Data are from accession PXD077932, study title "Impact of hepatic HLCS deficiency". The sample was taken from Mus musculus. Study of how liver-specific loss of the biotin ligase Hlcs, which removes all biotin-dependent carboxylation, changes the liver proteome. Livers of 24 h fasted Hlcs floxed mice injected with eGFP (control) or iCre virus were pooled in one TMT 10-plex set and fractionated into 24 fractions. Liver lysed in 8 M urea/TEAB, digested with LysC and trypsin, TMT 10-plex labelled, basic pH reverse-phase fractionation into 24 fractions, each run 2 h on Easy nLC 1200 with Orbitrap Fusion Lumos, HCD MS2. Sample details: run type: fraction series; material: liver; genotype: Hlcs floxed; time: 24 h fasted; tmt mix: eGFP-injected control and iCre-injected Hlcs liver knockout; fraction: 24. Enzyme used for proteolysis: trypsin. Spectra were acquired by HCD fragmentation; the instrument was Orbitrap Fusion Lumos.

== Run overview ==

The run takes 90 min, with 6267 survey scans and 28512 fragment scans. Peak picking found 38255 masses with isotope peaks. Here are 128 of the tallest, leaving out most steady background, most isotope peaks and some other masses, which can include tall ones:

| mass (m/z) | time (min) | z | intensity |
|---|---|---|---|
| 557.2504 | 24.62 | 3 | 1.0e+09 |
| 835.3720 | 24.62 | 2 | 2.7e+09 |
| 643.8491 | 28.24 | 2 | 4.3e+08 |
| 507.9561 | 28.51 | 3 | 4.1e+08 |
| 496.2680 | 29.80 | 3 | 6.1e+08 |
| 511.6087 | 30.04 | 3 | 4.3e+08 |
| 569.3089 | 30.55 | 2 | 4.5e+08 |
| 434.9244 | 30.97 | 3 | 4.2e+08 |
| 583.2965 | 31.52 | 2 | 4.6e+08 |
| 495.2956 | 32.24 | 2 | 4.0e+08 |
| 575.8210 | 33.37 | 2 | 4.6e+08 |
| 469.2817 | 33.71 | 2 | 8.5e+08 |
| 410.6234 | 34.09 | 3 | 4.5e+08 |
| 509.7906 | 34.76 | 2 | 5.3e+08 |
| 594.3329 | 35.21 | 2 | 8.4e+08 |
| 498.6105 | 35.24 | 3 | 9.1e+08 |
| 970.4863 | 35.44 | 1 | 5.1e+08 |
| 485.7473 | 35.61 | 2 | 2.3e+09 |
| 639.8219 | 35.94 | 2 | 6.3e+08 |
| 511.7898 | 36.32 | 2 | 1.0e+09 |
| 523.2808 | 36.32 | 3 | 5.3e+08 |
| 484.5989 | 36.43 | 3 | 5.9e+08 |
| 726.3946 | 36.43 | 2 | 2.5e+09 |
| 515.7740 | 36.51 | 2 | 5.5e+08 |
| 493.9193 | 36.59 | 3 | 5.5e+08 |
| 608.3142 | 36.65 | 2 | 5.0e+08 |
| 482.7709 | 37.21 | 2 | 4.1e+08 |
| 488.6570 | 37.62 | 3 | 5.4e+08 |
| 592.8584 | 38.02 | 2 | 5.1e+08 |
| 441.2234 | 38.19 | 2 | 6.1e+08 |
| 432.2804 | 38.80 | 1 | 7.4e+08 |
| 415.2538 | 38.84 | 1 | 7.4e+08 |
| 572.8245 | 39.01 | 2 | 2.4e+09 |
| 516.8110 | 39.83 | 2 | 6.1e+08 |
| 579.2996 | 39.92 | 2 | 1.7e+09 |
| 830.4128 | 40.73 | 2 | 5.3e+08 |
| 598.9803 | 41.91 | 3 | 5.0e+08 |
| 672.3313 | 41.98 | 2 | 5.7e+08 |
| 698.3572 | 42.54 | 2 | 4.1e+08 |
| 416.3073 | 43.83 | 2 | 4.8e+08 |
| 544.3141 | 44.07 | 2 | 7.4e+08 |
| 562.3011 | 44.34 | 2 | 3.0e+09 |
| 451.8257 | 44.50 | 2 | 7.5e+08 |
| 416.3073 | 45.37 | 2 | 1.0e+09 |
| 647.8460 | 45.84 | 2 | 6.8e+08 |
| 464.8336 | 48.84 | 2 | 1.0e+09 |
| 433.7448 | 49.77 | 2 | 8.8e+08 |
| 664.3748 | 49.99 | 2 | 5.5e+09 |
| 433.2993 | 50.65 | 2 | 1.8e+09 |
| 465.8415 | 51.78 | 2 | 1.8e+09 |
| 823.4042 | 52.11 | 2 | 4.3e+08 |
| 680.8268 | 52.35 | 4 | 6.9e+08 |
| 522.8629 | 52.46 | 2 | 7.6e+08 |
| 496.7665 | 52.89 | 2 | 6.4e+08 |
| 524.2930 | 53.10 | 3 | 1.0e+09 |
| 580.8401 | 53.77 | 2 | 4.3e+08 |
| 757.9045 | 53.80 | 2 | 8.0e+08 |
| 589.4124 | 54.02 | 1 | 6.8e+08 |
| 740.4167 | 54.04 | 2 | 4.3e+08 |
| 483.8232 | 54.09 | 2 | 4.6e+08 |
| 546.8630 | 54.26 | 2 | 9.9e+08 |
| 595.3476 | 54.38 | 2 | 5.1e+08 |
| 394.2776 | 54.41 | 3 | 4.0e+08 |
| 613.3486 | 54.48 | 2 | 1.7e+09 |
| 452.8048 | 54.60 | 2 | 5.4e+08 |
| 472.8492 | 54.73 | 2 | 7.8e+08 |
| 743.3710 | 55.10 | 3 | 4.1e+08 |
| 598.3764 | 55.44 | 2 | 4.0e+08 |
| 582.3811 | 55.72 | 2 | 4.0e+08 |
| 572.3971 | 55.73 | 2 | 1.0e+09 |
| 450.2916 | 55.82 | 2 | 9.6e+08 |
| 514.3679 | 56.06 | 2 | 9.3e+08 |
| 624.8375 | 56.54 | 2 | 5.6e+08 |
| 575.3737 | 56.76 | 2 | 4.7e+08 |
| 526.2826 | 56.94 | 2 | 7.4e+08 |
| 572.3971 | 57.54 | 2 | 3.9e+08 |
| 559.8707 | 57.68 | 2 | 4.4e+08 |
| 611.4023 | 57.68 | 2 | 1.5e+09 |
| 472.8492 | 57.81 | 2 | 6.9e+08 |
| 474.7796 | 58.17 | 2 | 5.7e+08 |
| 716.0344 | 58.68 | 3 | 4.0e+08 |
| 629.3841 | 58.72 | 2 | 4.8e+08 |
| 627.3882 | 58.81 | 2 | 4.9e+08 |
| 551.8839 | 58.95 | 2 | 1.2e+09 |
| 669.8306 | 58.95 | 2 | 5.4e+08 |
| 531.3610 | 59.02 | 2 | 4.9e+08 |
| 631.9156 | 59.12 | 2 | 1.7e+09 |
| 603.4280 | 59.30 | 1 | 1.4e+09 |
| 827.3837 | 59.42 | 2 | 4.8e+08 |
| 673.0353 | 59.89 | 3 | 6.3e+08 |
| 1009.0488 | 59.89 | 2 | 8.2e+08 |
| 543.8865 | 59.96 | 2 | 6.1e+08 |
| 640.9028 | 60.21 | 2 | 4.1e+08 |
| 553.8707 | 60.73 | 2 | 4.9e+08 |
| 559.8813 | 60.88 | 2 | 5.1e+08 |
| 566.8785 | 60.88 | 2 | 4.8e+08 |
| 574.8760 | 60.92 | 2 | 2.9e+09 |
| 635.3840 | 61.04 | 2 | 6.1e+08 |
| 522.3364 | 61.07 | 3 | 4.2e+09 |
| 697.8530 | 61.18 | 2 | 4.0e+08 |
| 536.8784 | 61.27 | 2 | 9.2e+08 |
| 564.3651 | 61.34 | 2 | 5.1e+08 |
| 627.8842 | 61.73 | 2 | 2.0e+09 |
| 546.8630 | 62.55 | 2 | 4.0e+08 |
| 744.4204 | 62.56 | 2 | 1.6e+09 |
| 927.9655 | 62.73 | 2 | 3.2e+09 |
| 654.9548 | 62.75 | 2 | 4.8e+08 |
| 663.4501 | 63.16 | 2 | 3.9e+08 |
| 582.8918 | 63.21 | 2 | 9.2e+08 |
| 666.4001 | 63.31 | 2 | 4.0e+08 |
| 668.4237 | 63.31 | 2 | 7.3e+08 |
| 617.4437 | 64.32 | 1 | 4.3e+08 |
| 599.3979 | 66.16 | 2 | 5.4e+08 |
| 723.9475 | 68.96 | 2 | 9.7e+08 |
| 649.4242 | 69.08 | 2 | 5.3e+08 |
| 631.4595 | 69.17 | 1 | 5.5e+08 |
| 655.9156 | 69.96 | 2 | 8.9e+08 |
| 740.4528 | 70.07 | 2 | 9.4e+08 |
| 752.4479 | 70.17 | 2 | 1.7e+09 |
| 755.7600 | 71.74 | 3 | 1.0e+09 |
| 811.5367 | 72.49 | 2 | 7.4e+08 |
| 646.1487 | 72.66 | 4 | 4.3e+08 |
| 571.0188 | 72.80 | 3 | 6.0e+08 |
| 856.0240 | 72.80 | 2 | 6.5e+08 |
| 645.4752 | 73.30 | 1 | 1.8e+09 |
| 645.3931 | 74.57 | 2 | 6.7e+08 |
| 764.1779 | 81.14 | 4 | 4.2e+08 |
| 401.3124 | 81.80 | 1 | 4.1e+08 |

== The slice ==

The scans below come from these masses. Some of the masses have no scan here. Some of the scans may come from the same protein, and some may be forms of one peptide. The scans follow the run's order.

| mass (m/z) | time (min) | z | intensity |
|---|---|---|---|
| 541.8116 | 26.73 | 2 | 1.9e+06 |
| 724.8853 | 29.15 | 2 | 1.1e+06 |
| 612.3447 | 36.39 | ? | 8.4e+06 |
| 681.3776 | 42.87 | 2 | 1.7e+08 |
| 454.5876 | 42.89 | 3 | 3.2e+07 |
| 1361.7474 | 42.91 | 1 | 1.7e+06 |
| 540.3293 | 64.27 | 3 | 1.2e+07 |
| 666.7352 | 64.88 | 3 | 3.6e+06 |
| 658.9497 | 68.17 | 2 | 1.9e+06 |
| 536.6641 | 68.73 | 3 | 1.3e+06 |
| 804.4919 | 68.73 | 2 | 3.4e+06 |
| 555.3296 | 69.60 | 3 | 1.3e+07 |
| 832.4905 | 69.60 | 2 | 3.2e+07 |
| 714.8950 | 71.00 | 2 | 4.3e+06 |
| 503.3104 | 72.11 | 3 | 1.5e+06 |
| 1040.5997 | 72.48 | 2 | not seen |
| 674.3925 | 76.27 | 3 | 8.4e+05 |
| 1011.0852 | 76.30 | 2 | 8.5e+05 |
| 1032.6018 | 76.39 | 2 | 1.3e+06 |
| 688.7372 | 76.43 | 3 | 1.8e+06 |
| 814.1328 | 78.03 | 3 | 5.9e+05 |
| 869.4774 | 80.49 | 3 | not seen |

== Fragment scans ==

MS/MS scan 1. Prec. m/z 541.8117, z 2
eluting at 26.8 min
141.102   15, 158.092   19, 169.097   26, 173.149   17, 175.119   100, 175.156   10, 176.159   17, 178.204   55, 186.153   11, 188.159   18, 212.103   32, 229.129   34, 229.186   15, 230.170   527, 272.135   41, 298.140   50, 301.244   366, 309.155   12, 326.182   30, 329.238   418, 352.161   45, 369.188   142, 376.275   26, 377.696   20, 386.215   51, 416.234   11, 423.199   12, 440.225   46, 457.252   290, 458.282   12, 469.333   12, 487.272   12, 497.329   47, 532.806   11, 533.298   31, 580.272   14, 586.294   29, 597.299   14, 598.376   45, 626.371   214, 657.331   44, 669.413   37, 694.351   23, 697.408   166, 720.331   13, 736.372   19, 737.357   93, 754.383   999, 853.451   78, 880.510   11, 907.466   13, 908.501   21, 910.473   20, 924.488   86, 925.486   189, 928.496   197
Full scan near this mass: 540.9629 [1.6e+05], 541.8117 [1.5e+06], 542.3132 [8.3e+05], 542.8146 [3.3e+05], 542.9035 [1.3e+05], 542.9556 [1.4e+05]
Potential peptides:
1) [+229.1629]-VPAEAPNR, 99%
Annotated peaks:
141.102   15 [internal-PA-CO], 158.092   19 [y1-NH3], 169.097   26 [internal-PA], 173.149   17 [unassigned], 175.119   100 [y1], 175.156   10 [unassigned], 176.159   17 [unassigned], 178.204   55 [unassigned], 186.153   11 [unassigned], 188.159   18 [unassigned], 212.103   32 [internal-PN], 229.129   34 [y4++], 229.186   15 [unassigned], 230.170   527 [tag ion], 272.135   41 [y2-NH3], 298.140   50 [internal-PAE], 301.244   366 [a1], 309.155   12 [unassigned], 326.182   30 [unassigned], 329.238   418 [b1], 352.161   45 [unassigned], 369.188   142 [y3-NH3], 376.275   26 [unassigned], 377.696   20 [y7++], 386.215   51 [y3], 416.234   11 [unassigned], 423.199   12 [unassigned], 440.225   46 [y4-NH3], 457.252   290 [y4], 458.282   12 [unassigned], 469.333   12 [a3], 487.272   12 [unassigned], 497.329   47 [b3], 532.806   11 [p-H2O++], 533.298   31 [p-NH3++], 580.272   14 [internal-PAEAPN], 586.294   29 [y5], 597.299   14 [unassigned], 598.376   45 [a4], 626.371   214 [b4], 657.331   44 [y6], 669.413   37 [a5], 694.351   23 [unassigned], 697.408   166 [b5], 720.331   13 [unassigned], 736.372   19 [y7-H2O], 737.357   93 [y7-NH3], 754.383   999 [y7], 853.451   78 [unassigned], 880.510   11 [a7], 907.466   13 [unassigned], 908.501   21 [b7], 910.473   20 [unassigned], 924.488   86 [unassigned], 925.486   189 [unassigned], 928.496   197 [unassigned]

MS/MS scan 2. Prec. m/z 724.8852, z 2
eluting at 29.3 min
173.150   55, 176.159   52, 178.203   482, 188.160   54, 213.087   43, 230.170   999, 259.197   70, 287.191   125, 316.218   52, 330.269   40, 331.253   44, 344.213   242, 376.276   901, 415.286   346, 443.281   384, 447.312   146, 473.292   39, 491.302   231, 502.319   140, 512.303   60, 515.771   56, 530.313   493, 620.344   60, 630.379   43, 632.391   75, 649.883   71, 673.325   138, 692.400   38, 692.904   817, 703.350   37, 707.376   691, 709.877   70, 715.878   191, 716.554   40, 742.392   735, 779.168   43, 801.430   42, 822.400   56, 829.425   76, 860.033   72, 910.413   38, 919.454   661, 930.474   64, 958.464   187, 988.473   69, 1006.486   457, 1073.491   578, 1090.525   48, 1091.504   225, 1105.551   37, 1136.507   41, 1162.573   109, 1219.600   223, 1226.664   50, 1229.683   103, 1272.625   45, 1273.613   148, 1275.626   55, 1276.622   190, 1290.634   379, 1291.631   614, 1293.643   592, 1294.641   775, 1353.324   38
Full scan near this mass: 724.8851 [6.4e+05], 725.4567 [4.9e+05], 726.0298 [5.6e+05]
Potential peptides:
1) [+229.1629]-GGVSPDSEDK[+229.1629], 99%
Annotated peaks:
173.150   55 [unassigned], 176.159   52 [unassigned], 178.203   482 [unassigned], 188.160   54 [unassigned], 213.087   43 [internal-PD], 230.170   999 [tag ion], 259.197   70 [a1], 287.191   125 [b1], 316.218   52 [a2], 330.269   40 [unassigned], 331.253   44 [unassigned], 344.213   242 [b2], 376.276   901 [y1], 415.286   346 [a3], 443.281   384 [b3], 447.312   146 [unassigned], 473.292   39 [y2-H2O], 491.302   231 [y2], 502.319   140 [a4], 512.303   60 [b4-H2O], 515.771   56 [unassigned], 530.313   493 [b4], 620.344   60 [y3], 630.379   43 [unassigned], 632.391   75 [unassigned], 649.883   71 [unassigned], 673.325   138 [unassigned], 692.400   38 [unassigned], 692.904   817 [unassigned], 703.350   37 [unassigned], 707.376   691 [y4], 709.877   70 [unassigned], 715.878   191 [p-H2O++], 716.554   40 [unassigned], 742.392   735 [b6], 779.168   43 [unassigned], 801.430   42 [a7], 822.400   56 [y5], 829.425   76 [b7], 860.033   72 [unassigned], 910.413   38 [unassigned], 919.454   661 [y6], 930.474   64 [a8], 958.464   187 [b8], 988.473   69 [y7-H2O], 1006.486   457 [y7], 1073.491   578 [b9], 1090.525   48 [unassigned], 1091.504   225 [unassigned], 1105.551   37 [y8], 1136.507   41 [unassigned], 1162.573   109 [y9], 1219.600   223 [unassigned], 1226.664   50 [unassigned], 1229.683   103 [unassigned], 1272.625   45 [unassigned], 1273.613   148 [unassigned], 1275.626   55 [unassigned], 1276.622   190 [unassigned], 1290.634   379 [unassigned], 1291.631   614 [unassigned], 1293.643   592 [unassigned], 1294.641   775 [unassigned], 1353.324   38 [unassigned]

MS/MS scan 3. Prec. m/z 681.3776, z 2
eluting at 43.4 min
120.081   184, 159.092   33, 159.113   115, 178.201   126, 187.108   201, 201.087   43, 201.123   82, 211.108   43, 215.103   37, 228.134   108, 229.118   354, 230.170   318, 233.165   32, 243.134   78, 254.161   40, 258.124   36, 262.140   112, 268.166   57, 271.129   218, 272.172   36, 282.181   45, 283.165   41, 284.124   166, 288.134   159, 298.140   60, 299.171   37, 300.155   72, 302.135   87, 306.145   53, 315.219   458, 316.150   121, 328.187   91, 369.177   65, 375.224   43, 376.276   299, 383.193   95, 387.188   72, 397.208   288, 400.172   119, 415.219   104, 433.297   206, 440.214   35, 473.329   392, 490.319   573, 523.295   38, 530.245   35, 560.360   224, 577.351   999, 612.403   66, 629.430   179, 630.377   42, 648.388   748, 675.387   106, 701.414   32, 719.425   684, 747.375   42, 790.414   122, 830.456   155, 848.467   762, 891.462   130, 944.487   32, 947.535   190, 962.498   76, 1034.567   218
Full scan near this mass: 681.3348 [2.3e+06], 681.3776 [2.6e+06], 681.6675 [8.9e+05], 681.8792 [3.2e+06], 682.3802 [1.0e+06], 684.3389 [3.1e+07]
Potential peptides:
1) IDVSVEAASGGK[+229.1629], 99%
Annotated peaks:
120.081   184 [unassigned], 159.092   33 [unassigned], 159.113   115 [internal-VS-CO], 178.201   126 [unassigned], 187.108   201 [internal-VS], 201.087   43 [internal-EA], 201.123   82 [a2], 211.108   43 [b2-H2O], 215.103   37 [internal-DV], 228.134   108 [unassigned], 229.118   354 [b2], 230.170   318 [tag ion], 233.165   32 [unassigned], 243.134   78 [unassigned], 254.161   40 [unassigned], 258.124   36 [unassigned], 262.140   112 [unassigned], 268.166   57 [unassigned], 271.129   218 [unassigned], 272.172   36 [unassigned], 282.181   45 [unassigned], 283.165   41 [unassigned], 284.124   166 [internal-DVS-H2O], 288.134   159 [unassigned], 298.140   60 [internal-SVE-H2O], 299.171   37 [unassigned], 300.155   72 [internal-VEA], 302.135   87 [internal-DVS], 306.145   53 [unassigned], 315.219   458 [unassigned], 316.150   121 [internal-SVE], 328.187   91 [b3], 369.177   65 [unassigned], 375.224   43 [unassigned], 376.276   299 [y1], 383.193   95 [unassigned], 387.188   72 [internal-SVEA], 397.208   288 [b4-H2O], 400.172   119 [unassigned], 415.219   104 [b4], 433.297   206 [y2], 440.214   35 [unassigned], 473.329   392 [unassigned], 490.319   573 [y3], 523.295   38 [unassigned], 530.245   35 [unassigned], 560.360   224 [unassigned], 577.351   999 [y4], 612.403   66 [unassigned], 629.430   179 [unassigned], 630.377   42 [y5-H2O], 648.388   748 [y5], 675.387   106 [unassigned], 701.414   32 [y6-H2O], 719.425   684 [y6], 747.375   42 [unassigned], 790.414   122 [unassigned], 830.456   155 [y7-H2O], 848.467   762 [y7], 891.462   130 [unassigned], 944.487   32 [unassigned], 947.535   190 [y8], 962.498   76 [unassigned], 1034.567   218 [y9]

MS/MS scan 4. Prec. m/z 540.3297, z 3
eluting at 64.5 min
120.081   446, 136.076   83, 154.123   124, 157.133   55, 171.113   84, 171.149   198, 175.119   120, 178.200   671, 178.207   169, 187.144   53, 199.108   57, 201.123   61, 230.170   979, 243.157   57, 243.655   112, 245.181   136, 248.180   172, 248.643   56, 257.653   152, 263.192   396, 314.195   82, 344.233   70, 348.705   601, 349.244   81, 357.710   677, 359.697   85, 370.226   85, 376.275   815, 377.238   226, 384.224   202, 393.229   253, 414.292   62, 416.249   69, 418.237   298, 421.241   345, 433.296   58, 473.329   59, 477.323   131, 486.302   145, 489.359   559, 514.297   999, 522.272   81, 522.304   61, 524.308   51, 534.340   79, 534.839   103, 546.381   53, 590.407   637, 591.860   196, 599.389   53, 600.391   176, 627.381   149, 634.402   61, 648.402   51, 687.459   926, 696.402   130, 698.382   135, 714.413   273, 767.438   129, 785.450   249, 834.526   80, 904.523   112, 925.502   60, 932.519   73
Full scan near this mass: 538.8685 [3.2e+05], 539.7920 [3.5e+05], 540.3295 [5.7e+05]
Potential peptides:
1) [+229.1629]-FHISAFPTLK[+229.1629], 99%
Annotated peaks:
120.081   446 [immonium F], 136.076   83 [unassigned], 154.123   124 [unassigned], 157.133   55 [unassigned], 171.113   84 [internal-PT-CO], 171.149   198 [unassigned], 175.119   120 [unassigned], 178.200   671 [unassigned], 178.207   169 [unassigned], 187.144   53 [unassigned], 199.108   57 [internal-PT], 201.123   61 [internal-IS], 230.170   979 [tag ion], 243.157   57 [unassigned], 243.655   112 [unassigned], 245.181   136 [y2++], 248.180   172 [unassigned], 248.643   56 [unassigned], 257.653   152 [b2++], 263.192   396 [unassigned], 314.195   82 [b3++], 344.233   70 [y4++], 348.705   601 [b4-H2O++], 349.244   81 [a1], 357.710   677 [b4++], 359.697   85 [unassigned], 370.226   85 [unassigned], 376.275   815 [y1], 377.238   226 [b1], 384.224   202 [b5-H2O++], 393.229   253 [b5++], 414.292   62 [unassigned], 416.249   69 [unassigned], 418.237   298 [unassigned], 421.241   345 [unassigned], 433.296   58 [unassigned], 473.329   59 [unassigned], 477.323   131 [unassigned], 486.302   145 [a2], 489.359   559 [y2], 514.297   999 [b2], 522.272   81 [unassigned], 522.304   61 [unassigned], 524.308   51 [unassigned], 534.340   79 [unassigned], 534.839   103 [unassigned], 546.381   53 [unassigned], 590.407   637 [y3], 591.860   196 [unassigned], 599.389   53 [a3], 600.391   176 [unassigned], 627.381   149 [b3], 634.402   61 [unassigned], 648.402   51 [unassigned], 687.459   926 [y4], 696.402   130 [b4-H2O], 698.382   135 [unassigned], 714.413   273 [b4], 767.438   129 [b5-H2O], 785.450   249 [b5], 834.526   80 [y5], 904.523   112 [a6], 925.502   60 [unassigned], 932.519   73 [b6]

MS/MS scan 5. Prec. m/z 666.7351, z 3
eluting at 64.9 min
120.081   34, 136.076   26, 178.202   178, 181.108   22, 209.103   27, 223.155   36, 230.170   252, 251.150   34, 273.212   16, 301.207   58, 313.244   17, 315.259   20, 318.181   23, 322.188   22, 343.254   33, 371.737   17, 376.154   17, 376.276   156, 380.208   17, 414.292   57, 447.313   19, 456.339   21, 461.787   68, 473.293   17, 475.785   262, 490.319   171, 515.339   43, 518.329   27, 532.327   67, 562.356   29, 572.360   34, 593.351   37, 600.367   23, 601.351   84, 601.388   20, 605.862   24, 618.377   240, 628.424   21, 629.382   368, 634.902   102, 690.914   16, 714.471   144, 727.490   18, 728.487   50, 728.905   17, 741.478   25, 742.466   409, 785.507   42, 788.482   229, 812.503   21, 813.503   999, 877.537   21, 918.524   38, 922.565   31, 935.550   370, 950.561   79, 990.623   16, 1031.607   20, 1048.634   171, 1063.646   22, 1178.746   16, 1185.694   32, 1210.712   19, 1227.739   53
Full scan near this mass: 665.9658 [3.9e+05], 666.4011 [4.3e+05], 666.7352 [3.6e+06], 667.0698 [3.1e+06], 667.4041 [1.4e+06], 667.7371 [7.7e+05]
Potential peptides:
1) [+229.1629]-ALTGGIAHLFK[+42.0106]QNK[+229.1629], 90%
Annotated peaks:
120.081   34 [immonium F], 136.076   26 [unassigned], 178.202   178 [unassigned], 181.108   22 [internal-AH-CO], 209.103   27 [internal-AH], 223.155   36 [internal-HL-CO], 230.170   252 [tag ion], 251.150   34 [internal-HL], 273.212   16 [a1], 301.207   58 [b1], 313.244   17 [unassigned], 315.259   20 [unassigned], 318.181   23 [internal-FK[+42.0106]], 322.188   22 [internal-IAH], 343.254   33 [unassigned], 371.737   17 [unassigned], 376.154   17 [unassigned], 376.276   156 [y1], 380.208   17 [unassigned], 414.292   57 [b2], 447.313   19 [unassigned], 456.339   21 [unassigned], 461.787   68 [unassigned], 473.293   17 [y2-NH3], 475.785   262 [b8++], 490.319   171 [y2], 515.339   43 [b3], 518.329   27 [unassigned], 532.327   67 [b9++], 562.356   29 [unassigned], 572.360   34 [b4], 593.351   37 [y7++], 600.367   23 [y3-H2O], 601.351   84 [y3-NH3], 601.388   20 [a5], 605.862   24 [b10++], 618.377   240 [y3], 628.424   21 [unassigned], 629.382   368 [b5], 634.902   102 [unassigned], 690.914   16 [b11++], 714.471   144 [a6], 727.490   18 [unassigned], 728.487   50 [unassigned], 728.905   17 [unassigned], 741.478   25 [unassigned], 742.466   409 [b6], 785.507   42 [a7], 788.482   229 [y4], 812.503   21 [unassigned], 813.503   999 [b7], 877.537   21 [unassigned], 918.524   38 [y5-NH3], 922.565   31 [a8], 935.550   370 [y5], 950.561   79 [b8], 990.623   16 [unassigned], 1031.607   20 [y6-NH3], 1048.634   171 [y6], 1063.646   22 [b9], 1178.746   16 [unassigned], 1185.694   32 [y7], 1210.712   19 [b10], 1227.739   53 [unassigned]

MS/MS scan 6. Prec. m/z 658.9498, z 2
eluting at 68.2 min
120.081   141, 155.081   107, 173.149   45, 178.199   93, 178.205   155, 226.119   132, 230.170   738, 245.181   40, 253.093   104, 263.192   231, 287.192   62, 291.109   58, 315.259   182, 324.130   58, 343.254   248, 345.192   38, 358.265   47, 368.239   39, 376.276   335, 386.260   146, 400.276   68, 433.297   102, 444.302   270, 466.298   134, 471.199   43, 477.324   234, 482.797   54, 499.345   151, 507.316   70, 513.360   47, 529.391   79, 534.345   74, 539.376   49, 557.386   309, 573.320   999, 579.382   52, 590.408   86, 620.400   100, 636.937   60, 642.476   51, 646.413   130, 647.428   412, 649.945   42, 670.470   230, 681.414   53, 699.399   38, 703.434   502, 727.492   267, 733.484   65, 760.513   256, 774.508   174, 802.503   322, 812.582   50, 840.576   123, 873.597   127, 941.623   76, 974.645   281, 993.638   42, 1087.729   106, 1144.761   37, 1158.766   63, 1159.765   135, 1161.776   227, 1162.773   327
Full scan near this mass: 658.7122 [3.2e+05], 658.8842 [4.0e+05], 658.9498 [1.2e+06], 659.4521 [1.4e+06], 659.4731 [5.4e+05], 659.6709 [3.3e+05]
Potential peptides:
1) [+229.1629]-LTLLGITK[+229.1629], 99%
Annotated peaks:
120.081   141 [unassigned], 155.081   107 [unassigned], 173.149   45 [unassigned], 178.199   93 [unassigned], 178.205   155 [unassigned], 226.119   132 [unassigned], 230.170   738 [tag ion], 245.181   40 [unassigned], 253.093   104 [unassigned], 263.192   231 [unassigned], 287.192   62 [unassigned], 291.109   58 [unassigned], 315.259   182 [a1], 324.130   58 [unassigned], 343.254   248 [b1], 345.192   38 [unassigned], 358.265   47 [y1-H2O], 368.239   39 [unassigned], 376.276   335 [y1], 386.260   146 [unassigned], 400.276   68 [unassigned], 433.297   102 [unassigned], 444.302   270 [b2], 466.298   134 [unassigned], 471.199   43 [unassigned], 477.324   234 [y2], 482.797   54 [unassigned], 499.345   151 [unassigned], 507.316   70 [unassigned], 513.360   47 [unassigned], 529.391   79 [a3], 534.345   74 [unassigned], 539.376   49 [b3-H2O], 557.386   309 [b3], 573.320   999 [unassigned], 579.382   52 [unassigned], 590.408   86 [y3], 620.400   100 [unassigned], 636.937   60 [unassigned], 642.476   51 [a4], 646.413   130 [unassigned], 647.428   412 [y4], 649.945   42 [p-H2O++], 670.470   230 [b4], 681.414   53 [unassigned], 699.399   38 [unassigned], 703.434   502 [unassigned], 727.492   267 [b5], 733.484   65 [unassigned], 760.513   256 [y5], 774.508   174 [unassigned], 802.503   322 [unassigned], 812.582   50 [a6], 840.576   123 [b6], 873.597   127 [y6], 941.623   76 [b7], 974.645   281 [y7], 993.638   42 [unassigned], 1087.729   106 [unassigned], 1144.761   37 [unassigned], 1158.766   63 [unassigned], 1159.765   135 [unassigned], 1161.776   227 [unassigned], 1162.773   327 [unassigned]

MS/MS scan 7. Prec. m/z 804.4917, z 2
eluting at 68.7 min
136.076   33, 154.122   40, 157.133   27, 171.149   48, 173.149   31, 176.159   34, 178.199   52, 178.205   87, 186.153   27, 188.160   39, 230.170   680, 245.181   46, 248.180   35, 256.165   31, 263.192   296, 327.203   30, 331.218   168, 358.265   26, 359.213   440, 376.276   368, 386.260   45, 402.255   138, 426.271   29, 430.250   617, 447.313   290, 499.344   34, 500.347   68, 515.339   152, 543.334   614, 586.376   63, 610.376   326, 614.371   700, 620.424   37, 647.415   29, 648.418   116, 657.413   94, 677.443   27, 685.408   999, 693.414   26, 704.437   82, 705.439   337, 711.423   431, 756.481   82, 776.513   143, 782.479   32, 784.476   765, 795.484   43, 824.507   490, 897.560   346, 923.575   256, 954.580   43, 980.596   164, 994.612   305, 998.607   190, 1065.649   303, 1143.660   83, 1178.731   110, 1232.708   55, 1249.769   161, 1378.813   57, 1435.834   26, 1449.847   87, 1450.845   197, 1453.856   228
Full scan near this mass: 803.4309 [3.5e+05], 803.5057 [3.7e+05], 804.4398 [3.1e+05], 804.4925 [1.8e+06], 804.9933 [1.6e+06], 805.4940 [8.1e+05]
Potential peptides:
1) [+229.1629]-EALAAVLTYAK[+229.1629], 99%
Annotated peaks:
136.076   33 [immonium Y], 154.122   40 [unassigned], 157.133   27 [unassigned], 171.149   48 [unassigned], 173.149   31 [unassigned], 176.159   34 [unassigned], 178.199   52 [unassigned], 178.205   87 [unassigned], 186.153   27 [unassigned], 188.160   39 [unassigned], 230.170   680 [tag ion], 245.181   46 [unassigned], 248.180   35 [unassigned], 256.165   31 [internal-ALA], 263.192   296 [unassigned], 327.203   30 [internal-ALAA], 331.218   168 [a1], 358.265   26 [y1-H2O], 359.213   440 [b1], 376.276   368 [y1], 386.260   45 [unassigned], 402.255   138 [a2], 426.271   29 [unassigned], 430.250   617 [b2], 447.313   290 [y2], 499.344   34 [unassigned], 500.347   68 [unassigned], 515.339   152 [a3], 543.334   614 [b3], 586.376   63 [a4], 610.376   326 [y3], 614.371   700 [b4], 620.424   37 [unassigned], 647.415   29 [unassigned], 648.418   116 [unassigned], 657.413   94 [a5], 677.443   27 [unassigned], 685.408   999 [b5], 693.414   26 [y4-H2O], 704.437   82 [unassigned], 705.439   337 [unassigned], 711.423   431 [y4], 756.481   82 [a6], 776.513   143 [unassigned], 782.479   32 [unassigned], 784.476   765 [b6], 795.484   43 [p-H2O++], 824.507   490 [y5], 897.560   346 [b7], 923.575   256 [y6], 954.580   43 [unassigned], 980.596   164 [b8-H2O], 994.612   305 [y7], 998.607   190 [b8], 1065.649   303 [y8], 1143.660   83 [b9-H2O], 1178.731   110 [y9], 1232.708   55 [b10], 1249.769   161 [y10], 1378.813   57 [unassigned], 1435.834   26 [unassigned], 1449.847   87 [unassigned], 1450.845   197 [unassigned], 1453.856   228 [unassigned]

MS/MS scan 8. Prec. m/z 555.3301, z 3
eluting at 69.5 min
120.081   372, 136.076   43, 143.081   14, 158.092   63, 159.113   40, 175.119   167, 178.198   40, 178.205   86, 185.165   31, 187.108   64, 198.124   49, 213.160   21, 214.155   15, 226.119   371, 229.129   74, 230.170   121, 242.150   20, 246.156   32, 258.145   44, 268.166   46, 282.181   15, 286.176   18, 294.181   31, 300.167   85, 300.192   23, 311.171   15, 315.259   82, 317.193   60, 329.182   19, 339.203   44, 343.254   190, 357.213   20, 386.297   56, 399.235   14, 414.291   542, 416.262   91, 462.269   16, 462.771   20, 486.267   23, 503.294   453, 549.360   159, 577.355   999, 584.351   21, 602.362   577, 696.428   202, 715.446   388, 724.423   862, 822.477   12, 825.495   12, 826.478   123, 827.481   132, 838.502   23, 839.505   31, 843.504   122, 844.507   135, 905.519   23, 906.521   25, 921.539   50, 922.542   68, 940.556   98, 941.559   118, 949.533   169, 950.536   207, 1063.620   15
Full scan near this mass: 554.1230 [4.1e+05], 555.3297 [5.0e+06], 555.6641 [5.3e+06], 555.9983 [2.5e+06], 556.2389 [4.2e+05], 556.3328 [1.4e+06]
Potential peptides:
1) [+229.1629]-IAYFPQIVSVAAR, 99%
Annotated peaks:
120.081   372 [immonium F], 136.076   43 [immonium Y], 143.081   14 [internal-AA], 158.092   63 [y1-NH3], 159.113   40 [internal-VS-CO], 175.119   167 [y1], 178.198   40 [unassigned], 178.205   86 [unassigned], 185.165   31 [internal-IV-CO], 187.108   64 [internal-VS], 198.124   49 [internal-PQ-CO], 213.160   21 [internal-IV], 214.155   15 [internal-QI-CO], 226.119   371 [internal-PQ], 229.129   74 [y2-NH3], 230.170   121 [tag ion], 242.150   20 [internal-QI], 246.156   32 [y2], 258.145   44 [internal-SVA], 268.166   46 [internal-VSV-H2O], 282.181   15 [internal-IVS-H2O], 286.176   18 [internal-VSV], 294.181   31 [unassigned], 300.167   85 [y3-NH3], 300.192   23 [internal-IVS], 311.171   15 [unassigned], 315.259   82 [a1], 317.193   60 [y3], 329.182   19 [internal-SVAA], 339.203   44 [internal-PQI], 343.254   190 [b1], 357.213   20 [internal-VSVA], 386.297   56 [a2], 399.235   14 [y4-NH3], 414.291   542 [b2], 416.262   91 [y4], 462.269   16 [y9-NH3++], 462.771   20 [unassigned], 486.267   23 [y5-NH3], 503.294   453 [y5], 549.360   159 [a3], 577.355   999 [b3], 584.351   21 [y6-H2O], 602.362   577 [y6], 696.428   202 [a4], 715.446   388 [y7], 724.423   862 [b4], 822.477   12 [unassigned], 825.495   12 [y8-H2O], 826.478   123 [y8-NH3], 827.481   132 [unassigned], 838.502   23 [unassigned], 839.505   31 [unassigned], 843.504   122 [y8], 844.507   135 [unassigned], 905.519   23 [unassigned], 906.521   25 [unassigned], 921.539   50 [a6], 922.542   68 [y9-H2O], 940.556   98 [y9], 941.559   118 [unassigned], 949.533   169 [b6], 950.536   207 [unassigned], 1063.620   15 [unassigned]

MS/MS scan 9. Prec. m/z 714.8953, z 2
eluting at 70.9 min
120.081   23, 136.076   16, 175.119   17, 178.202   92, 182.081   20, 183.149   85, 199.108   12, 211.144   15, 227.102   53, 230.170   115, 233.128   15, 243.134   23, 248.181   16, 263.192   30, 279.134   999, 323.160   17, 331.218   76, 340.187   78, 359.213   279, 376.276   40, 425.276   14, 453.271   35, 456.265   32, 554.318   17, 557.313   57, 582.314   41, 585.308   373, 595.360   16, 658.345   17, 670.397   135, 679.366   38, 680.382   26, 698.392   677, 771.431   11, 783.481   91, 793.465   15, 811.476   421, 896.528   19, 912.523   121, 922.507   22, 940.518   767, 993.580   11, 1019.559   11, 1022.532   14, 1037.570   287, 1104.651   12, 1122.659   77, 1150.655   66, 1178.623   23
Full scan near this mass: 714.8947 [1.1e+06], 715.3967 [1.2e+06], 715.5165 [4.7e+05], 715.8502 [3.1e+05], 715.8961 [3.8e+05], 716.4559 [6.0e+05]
Potential peptides:
1) [+229.1629]-EPELLEPIPY, 99%
Annotated peaks:
120.081   23 [unassigned], 136.076   16 [immonium Y], 175.119   17 [unassigned], 178.202   92 [unassigned], 182.081   20 [y1], 183.149   85 [internal-PI-CO], 199.108   12 [internal-PE-CO], 211.144   15 [internal-PI], 227.102   53 [internal-PE], 230.170   115 [tag ion], 233.128   15 [unassigned], 243.134   23 [internal-EL], 248.181   16 [unassigned], 263.192   30 [unassigned], 279.134   999 [y2], 323.160   17 [unassigned], 331.218   76 [a1], 340.187   78 [internal-PEL], 359.213   279 [b1], 376.276   40 [unassigned], 425.276   14 [unassigned], 453.271   35 [internal-PELL], 456.265   32 [b2], 554.318   17 [unassigned], 557.313   57 [a3], 582.314   41 [internal-PELLE], 585.308   373 [b3], 595.360   16 [unassigned], 658.345   17 [unassigned], 670.397   135 [a4], 679.366   38 [internal-PELLEP], 680.382   26 [b4-H2O], 698.392   677 [b4], 771.431   11 [unassigned], 783.481   91 [a5], 793.465   15 [b5-H2O], 811.476   421 [b5], 896.528   19 [unassigned], 912.523   121 [a6], 922.507   22 [b6-H2O], 940.518   767 [b6], 993.580   11 [unassigned], 1019.559   11 [b7-H2O], 1022.532   14 [unassigned], 1037.570   287 [b7], 1104.651   12 [unassigned], 1122.659   77 [a8], 1150.655   66 [b8], 1178.623   23 [unassigned]

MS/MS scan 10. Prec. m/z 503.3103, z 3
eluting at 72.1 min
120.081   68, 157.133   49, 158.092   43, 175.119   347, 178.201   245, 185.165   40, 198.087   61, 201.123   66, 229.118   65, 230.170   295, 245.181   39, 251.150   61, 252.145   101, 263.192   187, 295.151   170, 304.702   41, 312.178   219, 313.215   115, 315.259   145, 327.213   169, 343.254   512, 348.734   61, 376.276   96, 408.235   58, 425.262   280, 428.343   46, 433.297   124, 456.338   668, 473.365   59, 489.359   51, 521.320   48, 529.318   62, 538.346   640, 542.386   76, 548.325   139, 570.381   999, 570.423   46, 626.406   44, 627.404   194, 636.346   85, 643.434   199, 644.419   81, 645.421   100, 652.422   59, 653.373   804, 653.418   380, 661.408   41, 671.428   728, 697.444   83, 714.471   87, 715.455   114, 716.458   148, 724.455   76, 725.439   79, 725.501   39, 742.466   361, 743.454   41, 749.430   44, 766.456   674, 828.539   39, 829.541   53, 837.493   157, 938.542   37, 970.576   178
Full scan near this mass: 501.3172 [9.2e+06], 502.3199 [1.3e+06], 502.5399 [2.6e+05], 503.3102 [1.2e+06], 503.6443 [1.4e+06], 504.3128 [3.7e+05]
Potential peptides:
1) [+229.1629]-ILNTALDLLHR, 99%
Annotated peaks:
120.081   68 [unassigned], 157.133   49 [unassigned], 158.092   43 [y1-NH3], 175.119   347 [y1], 178.201   245 [unassigned], 185.165   40 [unassigned], 198.087   61 [unassigned], 201.123   66 [internal-LD-CO], 229.118   65 [internal-LD], 230.170   295 [tag ion], 245.181   39 [unassigned], 251.150   61 [internal-LH], 252.145   101 [unassigned], 263.192   187 [unassigned], 295.151   170 [y2-NH3], 304.702   41 [unassigned], 312.178   219 [y2], 313.215   115 [unassigned], 315.259   145 [a1], 327.213   169 [unassigned], 343.254   512 [b1], 348.734   61 [unassigned], 376.276   96 [unassigned], 408.235   58 [y3-NH3], 425.262   280 [y3], 428.343   46 [a2], 433.297   124 [unassigned], 456.338   668 [b2], 473.365   59 [unassigned], 489.359   51 [unassigned], 521.320   48 [y4-NH3], 529.318   62 [unassigned], 538.346   640 [y4], 542.386   76 [a3], 548.325   139 [unassigned], 570.381   999 [b3], 570.423   46 [unassigned], 626.406   44 [unassigned], 627.404   194 [unassigned], 636.346   85 [y5-NH3], 643.434   199 [a4], 644.419   81 [unassigned], 645.421   100 [unassigned], 652.422   59 [unassigned], 653.373   804 [y5], 653.418   380 [b4-H2O], 661.408   41 [unassigned], 671.428   728 [b4], 697.444   83 [unassigned], 714.471   87 [a5], 715.455   114 [unassigned], 716.458   148 [unassigned], 724.455   76 [b5-H2O], 725.439   79 [b5-NH3], 725.501   39 [unassigned], 742.466   361 [b5], 743.454   41 [unassigned], 749.430   44 [y6-NH3], 766.456   674 [y6], 828.539   39 [unassigned], 829.541   53 [unassigned], 837.493   157 [y7], 938.542   37 [y8], 970.576   178 [b7]

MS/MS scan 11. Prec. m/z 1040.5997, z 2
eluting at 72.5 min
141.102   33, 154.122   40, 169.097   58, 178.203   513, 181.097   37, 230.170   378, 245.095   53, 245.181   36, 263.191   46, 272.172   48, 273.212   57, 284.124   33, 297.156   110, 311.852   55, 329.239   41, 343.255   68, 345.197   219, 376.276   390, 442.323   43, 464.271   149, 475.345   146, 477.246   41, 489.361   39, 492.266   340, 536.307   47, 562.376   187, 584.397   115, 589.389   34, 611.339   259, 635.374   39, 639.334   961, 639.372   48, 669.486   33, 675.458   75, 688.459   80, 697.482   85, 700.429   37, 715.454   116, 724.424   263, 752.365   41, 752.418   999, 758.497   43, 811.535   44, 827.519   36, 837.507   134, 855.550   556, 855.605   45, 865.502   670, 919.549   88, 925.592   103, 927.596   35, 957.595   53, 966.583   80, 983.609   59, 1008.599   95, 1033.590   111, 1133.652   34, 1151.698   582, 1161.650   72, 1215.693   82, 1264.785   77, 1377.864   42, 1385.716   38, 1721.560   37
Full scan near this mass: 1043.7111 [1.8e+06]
Potential peptides:
1) [+229.1629]-DFFLLPAQPM[+15.9949]ISVK[+229.1629], 99%
Annotated peaks:
141.102   33 [internal-PA-CO], 154.122   40 [unassigned], 169.097   58 [internal-PA], 178.203   513 [unassigned], 181.097   37 [unassigned], 230.170   378 [tag ion], 245.095   53 [internal-PM[+15.9949]], 245.181   36 [unassigned], 263.191   46 [unassigned], 272.172   48 [unassigned], 273.212   57 [unassigned], 284.124   33 [unassigned], 297.156   110 [internal-PAQ], 311.852   55 [unassigned], 329.239   41 [unassigned], 343.255   68 [unassigned], 345.197   219 [b1], 376.276   390 [y1], 442.323   43 [unassigned], 464.271   149 [a2], 475.345   146 [y2], 477.246   41 [unassigned], 489.361   39 [unassigned], 492.266   340 [b2], 536.307   47 [unassigned], 562.376   187 [y3], 584.397   115 [unassigned], 589.389   34 [unassigned], 611.339   259 [a3], 635.374   39 [unassigned], 639.334   961 [b3], 639.372   48 [unassigned], 669.486   33 [unassigned], 675.458   75 [y4], 688.459   80 [unassigned], 697.482   85 [unassigned], 700.429   37 [unassigned], 715.454   116 [unassigned], 724.424   263 [a4], 752.365   41 [unassigned], 752.418   999 [b4], 758.497   43 [y5-CH4SO], 811.535   44 [unassigned], 827.519   36 [unassigned], 837.507   134 [a5], 855.550   556 [y6-CH4SO], 855.605   45 [unassigned], 865.502   670 [b5], 919.549   88 [y6], 925.592   103 [unassigned], 927.596   35 [unassigned], 957.595   53 [unassigned], 966.583   80 [unassigned], 983.609   59 [y7-CH4SO], 1008.599   95 [p-CH4SO++], 1033.590   111 [b7], 1133.652   34 [a8], 1151.698   582 [y9-CH4SO], 1161.650   72 [b8], 1215.693   82 [y9], 1264.785   77 [y10-CH4SO], 1377.864   42 [y11-CH4SO], 1385.716   38 [unassigned], 1721.560   37 [unassigned]

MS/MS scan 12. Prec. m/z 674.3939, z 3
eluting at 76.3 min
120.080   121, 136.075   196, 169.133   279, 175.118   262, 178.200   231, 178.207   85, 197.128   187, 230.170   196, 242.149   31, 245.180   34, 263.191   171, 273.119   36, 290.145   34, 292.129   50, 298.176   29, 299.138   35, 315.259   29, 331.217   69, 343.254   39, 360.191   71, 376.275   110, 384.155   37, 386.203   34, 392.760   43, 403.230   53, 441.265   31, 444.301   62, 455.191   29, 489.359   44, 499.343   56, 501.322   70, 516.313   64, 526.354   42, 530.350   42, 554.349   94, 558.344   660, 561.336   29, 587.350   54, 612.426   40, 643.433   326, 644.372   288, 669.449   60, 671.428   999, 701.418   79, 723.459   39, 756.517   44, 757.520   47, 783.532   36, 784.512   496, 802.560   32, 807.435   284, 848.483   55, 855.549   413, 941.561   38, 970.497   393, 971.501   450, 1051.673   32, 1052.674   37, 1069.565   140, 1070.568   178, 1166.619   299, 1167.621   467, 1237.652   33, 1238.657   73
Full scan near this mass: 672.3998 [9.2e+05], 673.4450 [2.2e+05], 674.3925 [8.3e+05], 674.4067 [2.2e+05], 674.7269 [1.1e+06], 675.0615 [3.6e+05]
Potential peptides:
1) [+229.1629]-TLGGILAPVYYGALIDR, 99%
Annotated peaks:
120.080   121 [unassigned], 136.075   196 [immonium Y], 169.133   279 [internal-PV-CO], 175.118   262 [y1], 178.200   231 [unassigned], 178.207   85 [unassigned], 197.128   187 [internal-PV], 230.170   196 [tag ion], 242.149   31 [internal-GAL], 245.180   34 [unassigned], 263.191   171 [unassigned], 273.119   36 [y2-NH3], 290.145   34 [y2], 292.129   50 [internal-YGA], 298.176   29 [unassigned], 299.138   35 [unassigned], 315.259   29 [unassigned], 331.217   69 [b1], 343.254   39 [unassigned], 360.191   71 [internal-PVY], 376.275   110 [unassigned], 384.155   37 [internal-YYG], 386.203   34 [y3-NH3], 392.760   43 [unassigned], 403.230   53 [y3], 441.265   31 [unassigned], 444.301   62 [b2], 455.191   29 [internal-YYGA], 489.359   44 [unassigned], 499.343   56 [unassigned], 501.322   70 [b3], 516.313   64 [y4], 526.354   42 [unassigned], 530.350   42 [a4], 554.349   94 [unassigned], 558.344   660 [b4], 561.336   29 [unassigned], 587.350   54 [y5], 612.426   40 [unassigned], 643.433   326 [a5], 644.372   288 [y6], 669.449   60 [unassigned], 671.428   999 [b5], 701.418   79 [unassigned], 723.459   39 [unassigned], 756.517   44 [a6], 757.520   47 [unassigned], 783.532   36 [unassigned], 784.512   496 [b6], 802.560   32 [unassigned], 807.435   284 [y7], 848.483   55 [unassigned], 855.549   413 [b7], 941.561   38 [unassigned], 970.497   393 [y8], 971.501   450 [y8 iso1], 1051.673   32 [b9], 1052.674   37 [b9 iso1], 1069.565   140 [y9], 1070.568   178 [y9 iso1], 1166.619   299 [y10], 1167.621   467 [unassigned], 1237.652   33 [y11], 1238.657   73 [unassigned]

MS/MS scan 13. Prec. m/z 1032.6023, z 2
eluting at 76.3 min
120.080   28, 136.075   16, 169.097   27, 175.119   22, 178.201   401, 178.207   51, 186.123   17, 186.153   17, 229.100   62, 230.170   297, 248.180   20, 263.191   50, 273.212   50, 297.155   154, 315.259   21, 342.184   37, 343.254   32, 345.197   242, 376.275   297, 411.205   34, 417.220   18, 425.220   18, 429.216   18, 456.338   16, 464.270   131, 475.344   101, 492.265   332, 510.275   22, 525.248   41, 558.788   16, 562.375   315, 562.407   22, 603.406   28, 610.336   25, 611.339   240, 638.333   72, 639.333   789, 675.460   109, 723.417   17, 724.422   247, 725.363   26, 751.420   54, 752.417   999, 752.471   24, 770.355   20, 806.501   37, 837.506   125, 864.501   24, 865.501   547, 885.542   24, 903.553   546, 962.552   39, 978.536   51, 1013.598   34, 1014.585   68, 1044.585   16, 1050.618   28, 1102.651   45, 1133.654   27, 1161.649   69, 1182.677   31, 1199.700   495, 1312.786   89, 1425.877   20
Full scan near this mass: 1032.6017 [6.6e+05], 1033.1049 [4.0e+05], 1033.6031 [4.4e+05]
Against scan 11, this peptide measures about 15.99 Da lighter. The peaks in common include that scan's b3, b4, b5, b8, y1, y2, y3 and y4. Shifted by that mass: scan 11's y6 to 903.553, y9 to 1199.700.
Potential peptides:
1) [+229.1629]-DFFLLPAQPMISVK[+229.1629], 99%
Annotated peaks:
120.080   28 [immonium F], 136.075   16 [unassigned], 169.097   27 [internal-PA], 175.119   22 [unassigned], 178.201   401 [unassigned], 178.207   51 [unassigned], 186.123   17 [unassigned], 186.153   17 [unassigned], 229.100   62 [internal-PM], 230.170   297 [tag ion], 248.180   20 [unassigned], 263.191   50 [unassigned], 273.212   50 [unassigned], 297.155   154 [internal-PAQ], 315.259   21 [unassigned], 342.184   37 [internal-PMI], 343.254   32 [unassigned], 345.197   242 [b1], 376.275   297 [y1], 411.205   34 [unassigned], 417.220   18 [unassigned], 425.220   18 [unassigned], 429.216   18 [internal-PMIS], 456.338   16 [unassigned], 464.270   131 [a2], 475.344   101 [y2], 492.265   332 [b2], 510.275   22 [unassigned], 525.248   41 [internal-PAQPM], 558.788   16 [unassigned], 562.375   315 [y3], 562.407   22 [unassigned], 603.406   28 [unassigned], 610.336   25 [unassigned], 611.339   240 [a3], 638.333   72 [internal-PAQPMI], 639.333   789 [b3], 675.460   109 [y4], 723.417   17 [unassigned], 724.422   247 [a4], 725.363   26 [unassigned], 751.420   54 [unassigned], 752.417   999 [b4], 752.471   24 [unassigned], 770.355   20 [unassigned], 806.501   37 [y5], 837.506   125 [a5], 864.501   24 [unassigned], 865.501   547 [b5], 885.542   24 [y6-H2O], 903.553   546 [y6], 962.552   39 [b6], 978.536   51 [unassigned], 1013.598   34 [y7-H2O], 1014.585   68 [y7-NH3], 1044.585   16 [unassigned], 1050.618   28 [unassigned], 1102.651   45 [y8], 1133.654   27 [a8], 1161.649   69 [b8], 1182.677   31 [y9-NH3], 1199.700   495 [y9], 1312.786   89 [y10], 1425.877   20 [y11]

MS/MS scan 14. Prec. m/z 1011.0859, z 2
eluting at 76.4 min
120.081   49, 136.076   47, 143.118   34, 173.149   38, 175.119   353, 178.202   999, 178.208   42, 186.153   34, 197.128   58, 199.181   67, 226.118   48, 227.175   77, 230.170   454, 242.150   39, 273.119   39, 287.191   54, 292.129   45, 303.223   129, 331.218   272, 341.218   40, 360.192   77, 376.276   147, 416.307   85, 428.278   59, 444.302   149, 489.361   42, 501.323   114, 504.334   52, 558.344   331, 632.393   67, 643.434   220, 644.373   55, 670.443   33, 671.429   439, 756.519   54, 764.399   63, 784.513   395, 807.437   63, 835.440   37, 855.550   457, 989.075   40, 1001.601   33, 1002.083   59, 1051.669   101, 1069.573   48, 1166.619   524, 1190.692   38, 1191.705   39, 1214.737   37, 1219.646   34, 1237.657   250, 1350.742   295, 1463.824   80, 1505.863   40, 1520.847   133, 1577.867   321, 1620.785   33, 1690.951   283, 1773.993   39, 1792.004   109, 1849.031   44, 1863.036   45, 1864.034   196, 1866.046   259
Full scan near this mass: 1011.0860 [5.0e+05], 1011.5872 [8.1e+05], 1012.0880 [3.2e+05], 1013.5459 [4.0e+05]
Same neutral mass as scan 12, in a different charge state and at about the same time. Shared peaks include that scan's b7, b9, y1, y6, y7, y9, y10 and y11.
Potential peptides:
1) [+229.1629]-TLGGILAPVYYGALIDR, 99%
Annotated peaks:
120.081   49 [unassigned], 136.076   47 [immonium Y], 143.118   34 [unassigned], 173.149   38 [unassigned], 175.119   353 [y1], 178.202   999 [unassigned], 178.208   42 [unassigned], 186.153   34 [unassigned], 197.128   58 [internal-PV], 199.181   67 [internal-IL-CO], 226.118   48 [unassigned], 227.175   77 [internal-IL], 230.170   454 [tag ion], 242.150   39 [internal-GAL], 273.119   39 [y2-NH3], 287.191   54 [unassigned], 292.129   45 [internal-YGA], 303.223   129 [a1], 331.218   272 [b1], 341.218   40 [internal-LGGI], 360.192   77 [internal-PVY], 376.276   147 [unassigned], 416.307   85 [a2], 428.278   59 [unassigned], 444.302   149 [b2], 489.361   42 [unassigned], 501.323   114 [b3], 504.334   52 [unassigned], 558.344   331 [b4], 632.393   67 [unassigned], 643.434   220 [a5], 644.373   55 [y6], 670.443   33 [unassigned], 671.429   439 [b5], 756.519   54 [a6], 764.399   63 [unassigned], 784.513   395 [b6], 807.437   63 [y7], 835.440   37 [unassigned], 855.550   457 [b7], 989.075   40 [unassigned], 1001.601   33 [unassigned], 1002.083   59 [p-H2O++], 1051.669   101 [b9], 1069.573   48 [y9], 1166.619   524 [y10], 1190.692   38 [unassigned], 1191.705   39 [unassigned], 1214.737   37 [b10], 1219.646   34 [y11-H2O], 1237.657   250 [y11], 1350.742   295 [y12], 1463.824   80 [y13], 1505.863   40 [b13], 1520.847   133 [y14], 1577.867   321 [y15], 1620.785   33 [unassigned], 1690.951   283 [y16], 1773.993   39 [unassigned], 1792.004   109 [unassigned], 1849.031   44 [unassigned], 1863.036   45 [unassigned], 1864.034   196 [unassigned], 1866.046   259 [unassigned]

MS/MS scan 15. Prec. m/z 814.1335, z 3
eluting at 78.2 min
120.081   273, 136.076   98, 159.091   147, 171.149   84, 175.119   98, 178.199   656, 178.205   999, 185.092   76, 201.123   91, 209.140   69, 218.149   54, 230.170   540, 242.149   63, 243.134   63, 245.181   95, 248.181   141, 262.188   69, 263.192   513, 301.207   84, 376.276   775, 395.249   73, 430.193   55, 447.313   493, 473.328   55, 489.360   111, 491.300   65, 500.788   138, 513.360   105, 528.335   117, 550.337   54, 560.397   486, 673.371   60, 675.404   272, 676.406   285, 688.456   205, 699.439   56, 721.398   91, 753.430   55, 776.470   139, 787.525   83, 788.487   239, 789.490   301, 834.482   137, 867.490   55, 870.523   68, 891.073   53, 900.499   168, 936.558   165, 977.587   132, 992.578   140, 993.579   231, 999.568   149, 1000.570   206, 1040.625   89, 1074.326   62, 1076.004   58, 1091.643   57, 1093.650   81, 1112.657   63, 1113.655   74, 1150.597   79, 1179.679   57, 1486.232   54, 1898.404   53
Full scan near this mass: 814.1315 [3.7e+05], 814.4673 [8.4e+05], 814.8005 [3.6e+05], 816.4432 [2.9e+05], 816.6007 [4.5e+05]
Potential peptides:
1) [+229.1629]-AVGAFLFGVSASQSLTDIAK[+229.1629], 99%
Annotated peaks:
120.081   273 [immonium F], 136.076   98 [unassigned], 159.091   147 [unassigned], 171.149   84 [unassigned], 175.119   98 [unassigned], 178.199   656 [unassigned], 178.205   999 [unassigned], 185.092   76 [unassigned], 201.123   91 [unassigned], 209.140   69 [unassigned], 218.149   54 [unassigned], 230.170   540 [tag ion], 242.149   63 [unassigned], 243.134   63 [unassigned], 245.181   95 [unassigned], 248.181   141 [unassigned], 262.188   69 [unassigned], 263.192   513 [unassigned], 301.207   84 [b1], 376.276   775 [y1], 395.249   73 [unassigned], 430.193   55 [unassigned], 447.313   493 [y2], 473.328   55 [unassigned], 489.360   111 [unassigned], 491.300   65 [unassigned], 500.788   138 [unassigned], 513.360   105 [unassigned], 528.335   117 [b4], 550.337   54 [unassigned], 560.397   486 [y3], 673.371   60 [unassigned], 675.404   272 [b5], 676.406   285 [unassigned], 688.456   205 [unassigned], 699.439   56 [unassigned], 721.398   91 [unassigned], 753.430   55 [y13++], 776.470   139 [y5], 787.525   83 [unassigned], 788.487   239 [b6], 789.490   301 [unassigned], 834.482   137 [unassigned], 867.490   55 [unassigned], 870.523   68 [unassigned], 891.073   53 [unassigned], 900.499   168 [unassigned], 936.558   165 [unassigned], 977.587   132 [unassigned], 992.578   140 [b8], 993.579   231 [unassigned], 999.568   149 [unassigned], 1000.570   206 [unassigned], 1040.625   89 [unassigned], 1074.326   62 [unassigned], 1076.004   58 [unassigned], 1091.643   57 [b9], 1093.650   81 [unassigned], 1112.657   63 [unassigned], 1113.655   74 [unassigned], 1150.597   79 [unassigned], 1179.679   57 [unassigned], 1486.232   54 [unassigned], 1898.404   53 [unassigned]

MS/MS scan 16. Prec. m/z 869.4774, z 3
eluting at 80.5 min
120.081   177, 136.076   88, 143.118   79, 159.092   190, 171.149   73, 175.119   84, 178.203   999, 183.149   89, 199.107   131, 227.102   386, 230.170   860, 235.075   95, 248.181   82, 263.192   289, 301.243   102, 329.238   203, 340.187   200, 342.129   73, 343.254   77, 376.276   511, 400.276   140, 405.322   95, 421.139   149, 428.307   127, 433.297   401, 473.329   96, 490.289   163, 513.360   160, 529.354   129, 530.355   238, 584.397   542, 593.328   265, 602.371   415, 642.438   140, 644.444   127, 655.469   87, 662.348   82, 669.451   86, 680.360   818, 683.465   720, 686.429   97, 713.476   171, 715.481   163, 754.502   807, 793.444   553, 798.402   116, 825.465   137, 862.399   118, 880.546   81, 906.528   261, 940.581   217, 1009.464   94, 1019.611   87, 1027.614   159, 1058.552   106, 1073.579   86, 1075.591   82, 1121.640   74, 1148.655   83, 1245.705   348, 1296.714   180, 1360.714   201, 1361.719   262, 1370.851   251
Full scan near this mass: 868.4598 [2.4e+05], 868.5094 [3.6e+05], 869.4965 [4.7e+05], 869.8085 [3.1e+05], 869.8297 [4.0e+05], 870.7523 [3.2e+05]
Potential peptides:
1) [+229.1629]-GILAVAWSM[+15.9949]ADPELLLSC[+57.0215]GK[+229.1629] with an M+1 precursor, 98%
Annotated peaks:
120.081   177 [unassigned], 136.076   88 [unassigned], 143.118   79 [unassigned], 159.092   190 [immonium W], 171.149   73 [unassigned], 175.119   84 [unassigned], 178.203   999 [unassigned], 183.149   89 [unassigned], 199.107   131 [internal-PE-CO], 227.102   386 [internal-PE], 230.170   860 [tag ion], 235.075   95 [internal-SM[+15.9949]], 248.181   82 [unassigned], 263.192   289 [unassigned], 301.243   102 [unassigned], 329.238   203 [unassigned], 340.187   200 [internal-PEL], 342.129   73 [internal-DPE], 343.254   77 [unassigned], 376.276   511 [y1], 400.276   140 [b2], 405.322   95 [unassigned], 421.139   149 [internal-SM[+15.9949]AD], 428.307   127 [unassigned], 433.297   401 [y2], 473.329   96 [unassigned], 490.289   163 [unassigned], 513.360   160 [b3], 529.354   129 [unassigned], 530.355   238 [unassigned], 584.397   542 [b4], 593.328   265 [y3], 602.371   415 [unassigned], 642.438   140 [unassigned], 644.444   127 [unassigned], 655.469   87 [a5], 662.348   82 [y4-H2O], 669.451   86 [unassigned], 680.360   818 [y4], 683.465   720 [b5], 686.429   97 [unassigned], 713.476   171 [unassigned], 715.481   163 [unassigned], 754.502   807 [b6], 793.444   553 [y5], 798.402   116 [unassigned], 825.465   137 [unassigned], 862.399   118 [unassigned], 880.546   81 [unassigned], 906.528   261 [y6], 940.581   217 [b7], 1009.464   94 [unassigned], 1019.611   87 [y7], 1027.614   159 [b8], 1058.552   106 [unassigned], 1073.579   86 [unassigned], 1075.591   82 [unassigned], 1121.640   74 [unassigned], 1148.655   83 [y8], 1245.705   348 [unassigned], 1296.714   180 [b11-CH4SO], 1360.714   201 [b11], 1361.719   262 [b11 iso1], 1370.851   251 [unassigned]

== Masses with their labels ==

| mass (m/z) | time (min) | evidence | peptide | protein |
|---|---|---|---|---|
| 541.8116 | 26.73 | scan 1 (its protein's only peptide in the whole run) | [+229.1629]-VPAEAPNR | Tmem223 (rests on one peptide) |
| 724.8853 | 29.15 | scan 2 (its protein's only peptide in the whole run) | [+229.1629]-GGVSPDSEDK[+229.1629] | Wbp1l (rests on one peptide) |
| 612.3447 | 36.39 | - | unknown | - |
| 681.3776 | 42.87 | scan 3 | IDVSVEAASGGK[+229.1629] | Dld |
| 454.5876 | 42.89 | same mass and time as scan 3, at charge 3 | IDVSVEAASGGK[+229.1629] | Dld |
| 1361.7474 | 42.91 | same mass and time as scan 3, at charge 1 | IDVSVEAASGGK[+229.1629] | Dld |
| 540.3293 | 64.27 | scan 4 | [+229.1629]-FHISAFPTLK[+229.1629] | Pdia5 |
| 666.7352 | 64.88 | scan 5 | [+229.1629]-ALTGGIAHLFK[+42.0106]QNK[+229.1629] | Dld |
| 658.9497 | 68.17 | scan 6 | [+229.1629]-LTLLGITK[+229.1629] | Slco1b2 |
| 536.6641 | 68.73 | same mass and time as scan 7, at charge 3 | [+229.1629]-EALAAVLTYAK[+229.1629] | Sec31a |
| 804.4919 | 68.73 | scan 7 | [+229.1629]-EALAAVLTYAK[+229.1629] | Sec31a |
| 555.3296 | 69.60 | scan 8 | [+229.1629]-IAYFPQIVSVAAR | Isoc2a |
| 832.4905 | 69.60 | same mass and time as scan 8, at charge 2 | [+229.1629]-IAYFPQIVSVAAR | Isoc2a |
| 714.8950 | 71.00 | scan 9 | [+229.1629]-EPELLEPIPY | Rpl21 |
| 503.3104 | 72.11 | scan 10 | [+229.1629]-ILNTALDLLHR | Isoc2a |
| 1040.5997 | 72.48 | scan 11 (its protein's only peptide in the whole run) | [+229.1629]-DFFLLPAQPM[+15.9949]ISVK[+229.1629] | Kmo (rests on one peptide) |
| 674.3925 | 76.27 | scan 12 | [+229.1629]-TLGGILAPVYYGALIDR | Slco1b2 |
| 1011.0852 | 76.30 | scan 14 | [+229.1629]-TLGGILAPVYYGALIDR | Slco1b2 |
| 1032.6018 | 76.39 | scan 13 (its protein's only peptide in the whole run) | [+229.1629]-DFFLLPAQPMISVK[+229.1629] | Kmo (rests on one peptide) |
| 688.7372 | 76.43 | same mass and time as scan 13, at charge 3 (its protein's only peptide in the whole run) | [+229.1629]-DFFLLPAQPMISVK[+229.1629] | Kmo (rests on one peptide) |
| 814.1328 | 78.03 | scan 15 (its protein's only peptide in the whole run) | [+229.1629]-AVGAFLFGVSASQSLTDIAK[+229.1629] | Plpp1 (rests on one peptide) |
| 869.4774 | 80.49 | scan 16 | [+229.1629]-GILAVAWSM[+15.9949]ADPELLLSC[+57.0215]GK[+229.1629] with an M+1 precursor | Sec31a |

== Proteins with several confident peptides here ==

- Scans 3 and 5: 2 peptides of Dihydrolipoyl dehydrogenase, mitochondrial (Dld, O08749). These scans cover residues 133-146 and 289-300 of its 509 residues.
- Scans 6, 12 and 14: 2 peptides of Solute carrier organic anion transporter family member 1B2 (Slco1b2, Q9JJL3). These scans cover residues 397-404 and 577-593 of its 689 residues.
- Scans 7 and 16: 2 peptides of Protein transport protein Sec31A (Sec31a, Q3UPL0). These scans cover residues 262-281 and 650-660 of its 1230 residues.
- Scans 8 and 10: 2 peptides of Isochorismatase domain-containing protein 2A (Isoc2a, P85094). These scans cover residues 31-43 and 115-125 of its 206 residues.